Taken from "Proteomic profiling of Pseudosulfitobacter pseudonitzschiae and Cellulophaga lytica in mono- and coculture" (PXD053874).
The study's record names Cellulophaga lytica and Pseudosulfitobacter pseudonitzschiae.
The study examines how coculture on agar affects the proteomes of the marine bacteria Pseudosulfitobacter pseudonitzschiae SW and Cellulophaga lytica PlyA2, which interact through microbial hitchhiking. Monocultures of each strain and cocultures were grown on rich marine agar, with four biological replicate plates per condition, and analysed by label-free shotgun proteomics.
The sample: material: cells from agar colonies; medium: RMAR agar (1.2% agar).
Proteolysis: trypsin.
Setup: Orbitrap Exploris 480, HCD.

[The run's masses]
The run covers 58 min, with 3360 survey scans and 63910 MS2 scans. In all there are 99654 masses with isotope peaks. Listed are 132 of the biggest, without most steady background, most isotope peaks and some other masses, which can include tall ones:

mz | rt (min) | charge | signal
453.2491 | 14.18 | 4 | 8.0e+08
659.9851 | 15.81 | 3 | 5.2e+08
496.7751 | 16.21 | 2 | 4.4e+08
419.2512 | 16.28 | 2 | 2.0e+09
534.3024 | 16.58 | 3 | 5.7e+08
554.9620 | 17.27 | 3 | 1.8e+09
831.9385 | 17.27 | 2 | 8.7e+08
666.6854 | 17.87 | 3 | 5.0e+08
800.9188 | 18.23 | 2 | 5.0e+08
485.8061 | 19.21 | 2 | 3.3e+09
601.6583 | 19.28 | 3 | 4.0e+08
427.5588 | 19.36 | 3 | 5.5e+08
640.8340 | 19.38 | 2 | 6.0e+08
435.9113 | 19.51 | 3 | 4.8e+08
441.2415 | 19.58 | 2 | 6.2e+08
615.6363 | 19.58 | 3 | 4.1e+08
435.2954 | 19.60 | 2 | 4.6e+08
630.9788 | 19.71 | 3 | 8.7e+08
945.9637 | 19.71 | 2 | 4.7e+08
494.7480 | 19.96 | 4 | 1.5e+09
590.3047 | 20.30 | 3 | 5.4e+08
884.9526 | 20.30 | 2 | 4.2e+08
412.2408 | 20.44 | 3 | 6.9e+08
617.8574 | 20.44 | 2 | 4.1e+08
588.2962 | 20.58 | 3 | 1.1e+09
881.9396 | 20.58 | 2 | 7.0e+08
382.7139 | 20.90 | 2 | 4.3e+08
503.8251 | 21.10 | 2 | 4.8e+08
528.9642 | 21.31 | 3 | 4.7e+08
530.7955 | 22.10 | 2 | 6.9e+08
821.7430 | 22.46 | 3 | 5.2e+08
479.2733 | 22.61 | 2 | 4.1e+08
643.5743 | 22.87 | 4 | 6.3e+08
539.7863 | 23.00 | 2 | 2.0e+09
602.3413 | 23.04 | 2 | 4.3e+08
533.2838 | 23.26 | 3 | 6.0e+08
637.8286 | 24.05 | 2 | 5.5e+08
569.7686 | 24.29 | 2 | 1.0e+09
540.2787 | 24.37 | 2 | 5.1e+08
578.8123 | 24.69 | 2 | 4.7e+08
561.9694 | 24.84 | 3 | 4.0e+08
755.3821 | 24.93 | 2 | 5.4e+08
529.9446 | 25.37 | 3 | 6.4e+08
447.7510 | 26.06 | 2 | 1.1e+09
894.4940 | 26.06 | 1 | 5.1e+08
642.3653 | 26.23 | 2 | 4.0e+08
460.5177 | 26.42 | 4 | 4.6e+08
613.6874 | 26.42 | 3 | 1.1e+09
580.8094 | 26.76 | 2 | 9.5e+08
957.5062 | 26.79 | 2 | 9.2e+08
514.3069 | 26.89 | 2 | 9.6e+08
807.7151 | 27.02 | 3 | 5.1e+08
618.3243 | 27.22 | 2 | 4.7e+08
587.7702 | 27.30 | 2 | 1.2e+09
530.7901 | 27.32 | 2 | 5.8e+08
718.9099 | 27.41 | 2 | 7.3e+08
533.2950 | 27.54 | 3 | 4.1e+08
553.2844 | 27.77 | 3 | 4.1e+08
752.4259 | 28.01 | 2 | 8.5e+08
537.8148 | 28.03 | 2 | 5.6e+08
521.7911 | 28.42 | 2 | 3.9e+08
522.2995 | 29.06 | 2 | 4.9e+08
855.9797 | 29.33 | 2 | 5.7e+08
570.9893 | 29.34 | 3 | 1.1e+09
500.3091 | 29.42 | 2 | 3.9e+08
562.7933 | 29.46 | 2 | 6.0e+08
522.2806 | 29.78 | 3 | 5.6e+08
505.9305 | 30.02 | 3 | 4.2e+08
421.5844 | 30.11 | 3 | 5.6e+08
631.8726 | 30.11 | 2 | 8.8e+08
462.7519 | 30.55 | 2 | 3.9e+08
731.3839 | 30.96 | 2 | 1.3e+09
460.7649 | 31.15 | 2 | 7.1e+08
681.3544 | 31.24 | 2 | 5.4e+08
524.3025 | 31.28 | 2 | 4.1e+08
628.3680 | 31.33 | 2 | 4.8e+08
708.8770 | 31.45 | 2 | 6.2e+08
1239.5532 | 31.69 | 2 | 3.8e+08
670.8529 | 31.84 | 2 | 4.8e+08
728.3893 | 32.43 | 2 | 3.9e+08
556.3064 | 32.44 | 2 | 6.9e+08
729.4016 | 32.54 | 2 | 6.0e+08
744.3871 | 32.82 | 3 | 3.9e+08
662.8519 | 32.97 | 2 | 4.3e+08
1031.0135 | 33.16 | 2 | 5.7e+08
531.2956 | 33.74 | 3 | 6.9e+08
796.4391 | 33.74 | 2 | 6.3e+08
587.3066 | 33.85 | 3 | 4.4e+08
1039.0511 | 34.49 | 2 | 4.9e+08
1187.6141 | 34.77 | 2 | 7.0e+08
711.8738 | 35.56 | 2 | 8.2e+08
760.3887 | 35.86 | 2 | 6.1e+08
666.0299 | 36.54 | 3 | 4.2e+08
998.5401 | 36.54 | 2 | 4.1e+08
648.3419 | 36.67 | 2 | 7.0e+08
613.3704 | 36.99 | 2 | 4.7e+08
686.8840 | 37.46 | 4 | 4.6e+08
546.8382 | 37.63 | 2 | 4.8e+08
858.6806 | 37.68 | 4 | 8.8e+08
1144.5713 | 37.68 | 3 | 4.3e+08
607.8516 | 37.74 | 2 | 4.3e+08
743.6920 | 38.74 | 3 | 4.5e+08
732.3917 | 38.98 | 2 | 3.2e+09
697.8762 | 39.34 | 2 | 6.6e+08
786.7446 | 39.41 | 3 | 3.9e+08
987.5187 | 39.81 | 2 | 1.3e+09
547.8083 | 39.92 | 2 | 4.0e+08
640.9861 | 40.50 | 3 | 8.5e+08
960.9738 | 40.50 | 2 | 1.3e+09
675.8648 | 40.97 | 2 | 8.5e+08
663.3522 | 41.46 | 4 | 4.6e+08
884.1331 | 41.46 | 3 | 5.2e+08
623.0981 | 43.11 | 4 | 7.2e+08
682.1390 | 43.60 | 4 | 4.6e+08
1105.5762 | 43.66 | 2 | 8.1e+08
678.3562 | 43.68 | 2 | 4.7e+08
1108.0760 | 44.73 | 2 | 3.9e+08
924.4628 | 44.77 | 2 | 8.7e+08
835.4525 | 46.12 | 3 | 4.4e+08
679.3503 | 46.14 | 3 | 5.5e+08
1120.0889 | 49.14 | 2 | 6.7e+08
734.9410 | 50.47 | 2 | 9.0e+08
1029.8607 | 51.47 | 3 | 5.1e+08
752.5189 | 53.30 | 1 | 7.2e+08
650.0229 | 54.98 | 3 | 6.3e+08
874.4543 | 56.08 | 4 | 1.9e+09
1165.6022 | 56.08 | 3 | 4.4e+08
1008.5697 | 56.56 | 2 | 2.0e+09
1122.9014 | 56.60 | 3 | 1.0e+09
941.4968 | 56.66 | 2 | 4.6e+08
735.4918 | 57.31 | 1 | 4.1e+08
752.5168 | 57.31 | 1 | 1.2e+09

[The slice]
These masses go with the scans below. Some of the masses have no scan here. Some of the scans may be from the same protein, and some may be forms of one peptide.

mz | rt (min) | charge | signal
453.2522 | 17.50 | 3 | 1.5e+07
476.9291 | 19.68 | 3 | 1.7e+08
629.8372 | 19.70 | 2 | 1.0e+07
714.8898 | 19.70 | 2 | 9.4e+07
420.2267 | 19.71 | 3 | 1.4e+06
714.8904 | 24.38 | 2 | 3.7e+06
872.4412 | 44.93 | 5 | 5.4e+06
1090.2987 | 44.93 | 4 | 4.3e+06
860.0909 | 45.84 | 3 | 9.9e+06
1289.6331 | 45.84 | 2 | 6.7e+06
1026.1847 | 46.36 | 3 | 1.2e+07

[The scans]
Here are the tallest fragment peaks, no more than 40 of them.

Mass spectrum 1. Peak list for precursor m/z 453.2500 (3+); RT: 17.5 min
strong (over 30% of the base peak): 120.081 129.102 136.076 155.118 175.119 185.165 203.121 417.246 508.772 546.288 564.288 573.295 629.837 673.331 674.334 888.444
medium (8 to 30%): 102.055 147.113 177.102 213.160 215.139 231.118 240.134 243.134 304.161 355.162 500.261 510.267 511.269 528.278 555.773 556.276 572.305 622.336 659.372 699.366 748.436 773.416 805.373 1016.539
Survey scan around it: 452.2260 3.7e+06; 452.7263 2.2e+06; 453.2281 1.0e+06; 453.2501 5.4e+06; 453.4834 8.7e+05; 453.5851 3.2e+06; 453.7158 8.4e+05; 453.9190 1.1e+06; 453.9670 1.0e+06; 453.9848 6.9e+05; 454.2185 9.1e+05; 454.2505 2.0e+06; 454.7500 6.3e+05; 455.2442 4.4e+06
Annotated peaks: 546.29: y4 | 888.44: y7 | 185.17: a2 | 417.25: y3 | 508.77: y8++ | 573.30: y9++ | 564.29: y9-H2O++ | 175.12: y1 | 629.84: y10++ | 773.42: y6 | 699.37: b6 | 659.37: y5 | 1016.54: y8 | 528.28: y4-H2O | 213.16: b2 | 215.14: IE-CO internal | 304.16: y2 | 102.06: immonium E | 500.26: y8-NH3++ | 243.13: IE internal
Interpretation: VIEKDNIELER (99%)
From: Elongation factor Ts (tsf, F0RC27)

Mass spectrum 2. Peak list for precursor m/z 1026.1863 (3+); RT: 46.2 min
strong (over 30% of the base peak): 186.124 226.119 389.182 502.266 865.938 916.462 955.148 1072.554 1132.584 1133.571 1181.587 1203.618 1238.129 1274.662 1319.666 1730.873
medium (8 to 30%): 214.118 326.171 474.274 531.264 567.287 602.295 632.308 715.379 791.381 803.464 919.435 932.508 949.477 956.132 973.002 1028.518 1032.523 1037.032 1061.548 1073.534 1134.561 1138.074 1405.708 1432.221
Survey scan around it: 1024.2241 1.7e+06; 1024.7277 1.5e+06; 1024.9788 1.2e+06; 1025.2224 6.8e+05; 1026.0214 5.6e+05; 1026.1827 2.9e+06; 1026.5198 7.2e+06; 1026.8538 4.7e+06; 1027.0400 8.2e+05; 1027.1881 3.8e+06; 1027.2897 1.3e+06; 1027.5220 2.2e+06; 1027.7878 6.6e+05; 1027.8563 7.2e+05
Annotated peaks: 389.18: PQY internal | 226.12: PQ internal | 865.94: y16++ | 1181.59: y22++ | 955.15: y26+++ | 186.12: a2 | 502.27: PQYI internal | 1730.87: y16 | 1072.55: y20++ | 916.46: y17++ | 1132.58: y10 | 1203.62: y11 | 1319.67: y24++ | 1238.13: y23++ | 1274.66: y12 | 932.51: y8 | 973.00: y18++ | 1405.71: y13 | 1061.55: y9 | 1138.07: y21++ | 1432.22: y26++ | 1037.03: y19++ | 326.17: PEV internal | 214.12: b2 | 602.30: b5 | 803.46: y7 | 715.38: b6 | 1028.52: y19-NH3++
Interpretation: NVPQYISMAQLTPEVMAAAEESAKEQLK (99%)
From: Elongation factor Ts (tsf, F0RC27)

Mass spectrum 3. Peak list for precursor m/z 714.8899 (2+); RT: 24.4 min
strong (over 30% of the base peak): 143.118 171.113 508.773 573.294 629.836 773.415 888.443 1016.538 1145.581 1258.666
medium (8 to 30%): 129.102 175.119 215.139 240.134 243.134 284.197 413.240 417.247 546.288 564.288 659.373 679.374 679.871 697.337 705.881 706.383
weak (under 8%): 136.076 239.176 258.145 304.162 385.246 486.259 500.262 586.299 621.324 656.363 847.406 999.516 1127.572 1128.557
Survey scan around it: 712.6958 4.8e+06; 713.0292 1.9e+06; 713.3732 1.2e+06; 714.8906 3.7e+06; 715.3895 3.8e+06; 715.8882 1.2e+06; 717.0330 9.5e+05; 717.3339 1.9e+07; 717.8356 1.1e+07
Compared with scan 1, the neutral mass is about 71.04 Da heavier. Shared peaks include scan 1's y4, y5, y6, y7, y8, y8++, y9++ and y10++. Moved by the same mass: scan 1's b2 to 284.20 (b3 here).
Annotated peaks: 888.44: y7 | 1145.58: y9 | 1016.54: y8 | 629.84: y10++ | 171.11: b2 | 143.12: a2 | 508.77: y8++ | 773.42: y6 | 1258.67: y10 | 573.29: y9++ | 284.20: b3 | 175.12: y1 | 546.29: y4 | 240.13: EK-H2O internal | 243.13: IE internal | 417.25: y3 | 706.38: prec-H2O++ isotope | 564.29: y9-H2O++ | 679.87: y11++ isotope | 659.37: y5 | 413.24: b4 | 679.37: y11++ | 215.14: IE-CO internal | 705.88: prec-H2O++ | 656.36: b6 | 1128.56: y9-NH3 | 304.16: y2 | 1127.57: y9-H2O | 621.32: y10-NH3++ | 500.26: y8-NH3++ | 385.25: a4 | 258.15: EK internal | 486.26: IEKD internal | 999.52: y8-NH3
Interpretation: AVIEKDNIELER (99%)
From: Elongation factor Ts (tsf, F0RC27)

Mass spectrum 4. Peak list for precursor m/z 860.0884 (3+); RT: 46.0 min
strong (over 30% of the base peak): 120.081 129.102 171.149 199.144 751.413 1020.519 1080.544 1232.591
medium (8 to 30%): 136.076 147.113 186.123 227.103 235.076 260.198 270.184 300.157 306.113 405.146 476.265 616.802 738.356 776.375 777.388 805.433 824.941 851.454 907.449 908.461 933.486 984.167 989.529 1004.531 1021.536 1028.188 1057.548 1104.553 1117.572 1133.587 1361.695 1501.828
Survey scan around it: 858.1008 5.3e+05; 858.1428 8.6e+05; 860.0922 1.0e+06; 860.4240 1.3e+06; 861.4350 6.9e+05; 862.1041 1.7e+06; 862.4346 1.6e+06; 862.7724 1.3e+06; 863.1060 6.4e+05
Against scan 2, the neutral mass is about 498.29 Da lighter. Shifted by that mass, divided by the ion's charge: that scan's y12 to 776.38 (y8 here), y16 to 1232.59 (y12 here), y16++ to 616.80 (y12++ here).
Annotated peaks: 129.10: y1-H2O | 1232.59: y12 | 186.12: a2 | 147.11: y1 | 136.08: immonium Y | 616.80: y12++ | 776.38: y8
Interpretation: NVPQYISMAQLTPEVMAAAEESAK (60%)
From: Elongation factor Ts (tsf, F0RC27), if the peptide is right

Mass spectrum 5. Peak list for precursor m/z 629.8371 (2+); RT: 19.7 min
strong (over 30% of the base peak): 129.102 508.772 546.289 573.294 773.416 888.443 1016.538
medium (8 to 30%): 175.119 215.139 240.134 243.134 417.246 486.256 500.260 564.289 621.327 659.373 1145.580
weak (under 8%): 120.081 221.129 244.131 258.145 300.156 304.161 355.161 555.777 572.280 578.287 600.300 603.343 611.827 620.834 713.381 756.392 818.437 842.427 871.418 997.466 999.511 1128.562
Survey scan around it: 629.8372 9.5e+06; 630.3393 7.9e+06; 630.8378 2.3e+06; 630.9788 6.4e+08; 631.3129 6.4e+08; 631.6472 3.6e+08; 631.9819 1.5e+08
Compared with scan 1, this peptide measures about 99.07 Da lighter. Recurring here: scan 1's y3, y4, y5, y6, y7, y8, y8++ and y9++. Shifted by that mass: that scan's b6 to 600.30 (b5 here).
Annotated peaks: 508.77: y8++ | 888.44: y7 | 1016.54: y8 | 773.42: y6 | 573.29: y9++ | 546.29: y4 | 215.14: a2 | 564.29: y9-H2O++ | 1145.58: y9 | 243.13: b2 | 240.13: EK-H2O internal | 659.37: y5 | 500.26: y8-NH3++ | 175.12: y1 | 417.25: y3 | 621.33: prec-NH3++ | 486.26: b4 | 620.83: prec-H2O++ | 999.51: y8-NH3 | 304.16: y2 | 600.30: b5 | 258.15: EK internal | 713.38: b6 | 244.13: KD internal | 1128.56: y9-NH3 | 842.43: b7 | 871.42: y7-NH3 | 756.39: y6-NH3
Interpretation: IEKDNIELER (99%)
From: Elongation factor Ts (tsf, F0RC27)

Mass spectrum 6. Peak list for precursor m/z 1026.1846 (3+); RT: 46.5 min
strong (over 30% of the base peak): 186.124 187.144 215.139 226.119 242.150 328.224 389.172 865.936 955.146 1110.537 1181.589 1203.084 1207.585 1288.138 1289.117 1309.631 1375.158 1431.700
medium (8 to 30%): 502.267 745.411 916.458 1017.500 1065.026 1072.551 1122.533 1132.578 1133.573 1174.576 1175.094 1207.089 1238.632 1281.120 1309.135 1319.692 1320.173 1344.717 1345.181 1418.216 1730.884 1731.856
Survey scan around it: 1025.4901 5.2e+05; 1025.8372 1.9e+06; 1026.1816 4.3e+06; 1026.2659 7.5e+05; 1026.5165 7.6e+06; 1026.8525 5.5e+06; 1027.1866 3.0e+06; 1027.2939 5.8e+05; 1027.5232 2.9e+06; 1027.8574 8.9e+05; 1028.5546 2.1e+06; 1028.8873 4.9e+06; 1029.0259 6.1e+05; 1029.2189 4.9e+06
Annotated peaks: 1203.08: y22++ | 1288.14: y24++ | 242.15: b2 | 1110.54: y20++ | 1418.22: y26++ | 1017.50: y19++ | 745.41: y14++ | 1174.58: y21++
Interpretation: LQFLGIGQWGENEDGNLASVGSNFLVRR (80%)

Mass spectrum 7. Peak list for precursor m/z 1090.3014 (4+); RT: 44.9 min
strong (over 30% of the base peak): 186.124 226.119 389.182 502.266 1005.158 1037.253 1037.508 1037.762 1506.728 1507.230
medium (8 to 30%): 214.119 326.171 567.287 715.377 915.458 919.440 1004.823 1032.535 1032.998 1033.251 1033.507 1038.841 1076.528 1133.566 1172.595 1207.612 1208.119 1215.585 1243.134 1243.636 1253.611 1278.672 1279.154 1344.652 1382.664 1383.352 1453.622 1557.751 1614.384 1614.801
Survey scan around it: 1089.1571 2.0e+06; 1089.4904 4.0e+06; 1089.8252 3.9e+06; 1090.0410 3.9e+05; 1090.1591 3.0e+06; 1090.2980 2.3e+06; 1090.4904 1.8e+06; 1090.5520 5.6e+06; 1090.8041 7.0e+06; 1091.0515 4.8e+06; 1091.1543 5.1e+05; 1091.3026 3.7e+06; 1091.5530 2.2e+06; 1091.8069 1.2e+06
Annotated peaks: 186.12: a2 | 1208.12: y21++ isotope | 1243.64: y22++ isotope | 915.46: y7 | 214.12: b2 | 1243.13: y22++ | 715.38: b6 | 1207.61: y21++
Interpretation: NVPQYISMAQLTPEVMAAAEESAKEQLKAEGKPEQIWDK (60%)
From: Elongation factor Ts (tsf, F0RC27), if the peptide is right

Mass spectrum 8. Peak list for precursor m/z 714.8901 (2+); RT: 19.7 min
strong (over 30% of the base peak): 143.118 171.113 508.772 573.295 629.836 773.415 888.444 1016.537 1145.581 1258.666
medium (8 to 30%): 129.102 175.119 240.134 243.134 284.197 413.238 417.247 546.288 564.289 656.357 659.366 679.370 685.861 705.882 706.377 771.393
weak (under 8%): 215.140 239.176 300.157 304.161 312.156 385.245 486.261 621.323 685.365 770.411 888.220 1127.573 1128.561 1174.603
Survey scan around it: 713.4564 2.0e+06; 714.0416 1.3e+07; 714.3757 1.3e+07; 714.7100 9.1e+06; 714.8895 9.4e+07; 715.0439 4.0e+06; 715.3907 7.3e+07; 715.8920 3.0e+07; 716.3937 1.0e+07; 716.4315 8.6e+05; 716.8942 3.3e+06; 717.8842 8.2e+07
Same precursor as scan 3, but 5 min earlier. Shared peaks include that scan's y7, y8, y8++, y9, y9++, y10, y10++ and y11++.
Annotated peaks: 629.84: y10++ | 888.44: y7 | 1145.58: y9 | 1016.54: y8 | 508.77: y8++ | 1258.67: y10 | 171.11: b2 | 143.12: a2 | 773.42: y6 | 573.30: y9++ | 284.20: b3 | 564.29: y9-H2O++ | 546.29: y4 | 706.38: prec-NH3++ | 679.37: y11++ | 243.13: IE internal | 175.12: y1 | 417.25: y3 | 705.88: prec-H2O++ | 413.24: b4 | 656.36: b6 | 659.37: y5 | 621.32: y10-NH3++ | 1127.57: y9-H2O | 215.14: IE-CO internal | 1128.56: y9-NH3 | 304.16: y2 | 770.41: b7 | 385.25: a4
Interpretation: AVIEKDNIELER (99%)
From: Elongation factor Ts (tsf, F0RC27)

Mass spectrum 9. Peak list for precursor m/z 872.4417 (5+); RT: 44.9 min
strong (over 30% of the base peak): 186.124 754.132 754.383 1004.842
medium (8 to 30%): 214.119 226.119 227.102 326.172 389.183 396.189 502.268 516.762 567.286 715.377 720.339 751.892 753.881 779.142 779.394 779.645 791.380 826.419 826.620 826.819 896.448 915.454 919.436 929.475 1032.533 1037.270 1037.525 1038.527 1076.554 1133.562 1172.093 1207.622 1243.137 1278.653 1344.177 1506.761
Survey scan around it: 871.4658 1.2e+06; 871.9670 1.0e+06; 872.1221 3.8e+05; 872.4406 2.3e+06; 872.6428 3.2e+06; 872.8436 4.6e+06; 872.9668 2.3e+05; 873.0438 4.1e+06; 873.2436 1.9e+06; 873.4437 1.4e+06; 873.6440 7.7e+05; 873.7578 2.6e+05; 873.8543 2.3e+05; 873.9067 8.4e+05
Against scan 2, the neutral mass is about 1281.64 Da heavier. The peaks in common include scan 2's b2 and b6. Moved by the same mass, divided by the ion's charge: scan 2's y16++ to 1506.76 (y27++ here).
Annotated peaks: 1004.84: y27+++ | 186.12: a2 | 1038.53: y28+++ | 214.12: b2 | 502.27: PQYI internal | 326.17: PEV internal | 226.12: PQ internal | 1278.65: y23++ | 389.18: PQY internal | 1344.18: y24++ | 227.10: PE internal | 715.38: b6 | 896.45: y24+++ | 1243.14: y22++ | 1506.76: y27++ | 915.45: y7 | 1207.62: y21++ | 929.48: y25+++ | 720.34: PQYISM internal | 1172.09: y20++
Interpretation: NVPQYISMAQLTPEVMAAAEESAKEQLKAEGKPEQIWDK (90%)
From: Elongation factor Ts (tsf, F0RC27)

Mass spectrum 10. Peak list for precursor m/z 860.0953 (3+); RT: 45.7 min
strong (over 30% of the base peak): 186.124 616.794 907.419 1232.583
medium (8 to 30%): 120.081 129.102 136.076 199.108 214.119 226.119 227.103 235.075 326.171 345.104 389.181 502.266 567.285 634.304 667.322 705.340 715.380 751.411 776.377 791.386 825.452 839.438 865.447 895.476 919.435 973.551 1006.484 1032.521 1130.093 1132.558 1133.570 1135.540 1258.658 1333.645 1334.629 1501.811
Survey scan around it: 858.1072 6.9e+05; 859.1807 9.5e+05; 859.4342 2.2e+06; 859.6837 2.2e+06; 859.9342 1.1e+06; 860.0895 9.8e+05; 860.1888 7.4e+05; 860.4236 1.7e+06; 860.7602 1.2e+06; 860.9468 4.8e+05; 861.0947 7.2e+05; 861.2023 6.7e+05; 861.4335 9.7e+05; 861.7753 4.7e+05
Relative to scan 2, the neutral mass is about 498.27 Da lighter. Recurring here: that scan's b2 and b6. Shifted by that mass: scan 2's y10 to 634.30 (y6 here), y11 to 705.34 (y7 here), y12 to 776.38 (y8 here), y13 to 907.42 (y9 here), y16 to 1232.58 (y12 here).
Annotated peaks: 1232.58: y12 | 186.12: a2 | 616.79: y12++ | 907.42: y9 | 776.38: y8 | 227.10: PE internal | 705.34: y7 | 1006.48: y10 | 502.27: PQYI internal | 214.12: b2 | 1333.65: y13 | 226.12: PQ internal | 634.30: y6 | 326.17: PEV internal | 389.18: PQY internal | 715.38: b6 | 129.10: y1-H2O | 136.08: immonium Y | 199.11: TP internal | 1135.54: y11 | 1132.56: b10 | 667.32: y13++
Interpretation: NVPQYISMAQLTPEVMAAAEESAK (90%)
From: Elongation factor Ts (tsf, F0RC27)

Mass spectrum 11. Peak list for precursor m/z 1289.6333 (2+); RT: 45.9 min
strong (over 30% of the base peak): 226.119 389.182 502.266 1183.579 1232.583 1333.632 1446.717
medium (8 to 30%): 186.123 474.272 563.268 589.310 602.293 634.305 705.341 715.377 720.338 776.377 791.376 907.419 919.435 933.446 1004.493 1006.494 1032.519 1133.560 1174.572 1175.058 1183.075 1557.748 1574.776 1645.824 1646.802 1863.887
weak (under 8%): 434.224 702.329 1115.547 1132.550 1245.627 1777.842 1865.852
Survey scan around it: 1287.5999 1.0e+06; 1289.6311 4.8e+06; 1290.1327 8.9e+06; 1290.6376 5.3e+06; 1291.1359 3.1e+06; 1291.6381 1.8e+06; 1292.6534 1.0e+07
The same neutral mass as scan 10, in a different charge state and at about the same time. Recurring here: scan 10's b10, y6, y7, y8, y9, y10, y12 and y13.
Annotated peaks: 1232.58: y12 | 389.18: PQY internal | 1333.63: y13 | 502.27: PQYI internal | 1183.58: y22++ isotope | 226.12: PQ internal | 1446.72: y14 | 715.38: b6 | 1183.08: y22++ | 602.29: b5 | 1645.82: y16 | 907.42: y9 | 1863.89: y18 | 1574.78: y15 | 634.31: y6 | 705.34: y7 | 776.38: y8 | 1004.49: b9 | 1174.57: y22-NH3++ | 563.27: y5 | 186.12: a2 | 720.34: PQYISM internal | 1557.75: y15-NH3 | 933.45: b8 | 1006.49: y10 | 1245.63: b11 | 434.22: y4 | 1132.55: b10
Interpretation: NVPQYISMAQLTPEVMAAAEESAK (99%)
From: Elongation factor Ts (tsf, F0RC27)

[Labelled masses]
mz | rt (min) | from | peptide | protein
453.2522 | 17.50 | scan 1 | VIEKDNIELER | tsf
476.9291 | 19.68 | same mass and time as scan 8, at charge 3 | AVIEKDNIELER | tsf
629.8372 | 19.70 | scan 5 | IEKDNIELER | tsf
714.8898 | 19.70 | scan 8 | AVIEKDNIELER | tsf
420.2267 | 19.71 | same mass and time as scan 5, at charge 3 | IEKDNIELER | tsf
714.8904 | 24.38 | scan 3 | AVIEKDNIELER | tsf
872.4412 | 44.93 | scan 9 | NVPQYISMAQLTPEVMAAAEESAKEQLKAEGKPEQIWDK | tsf
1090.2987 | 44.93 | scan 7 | NVPQYISMAQLTPEVMAAAEESAKEQLKAEGKPEQIWDK (uncertain) | tsf, if the peptide is right
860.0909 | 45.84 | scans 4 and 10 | NVPQYISMAQLTPEVMAAAEESAK | tsf
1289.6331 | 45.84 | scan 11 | NVPQYISMAQLTPEVMAAAEESAK | tsf
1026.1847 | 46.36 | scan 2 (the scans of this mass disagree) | NVPQYISMAQLTPEVMAAAEESAKEQLK | tsf

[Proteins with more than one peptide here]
- Scans 1, 2, 3, 5, 8, 9, 10 and 11: 6 peptides of Elongation factor Ts (tsf, F0RC27). These scans cover residues 209-220 and 227-265 of its 321 residues. Scans 4 and 7 may belong here too.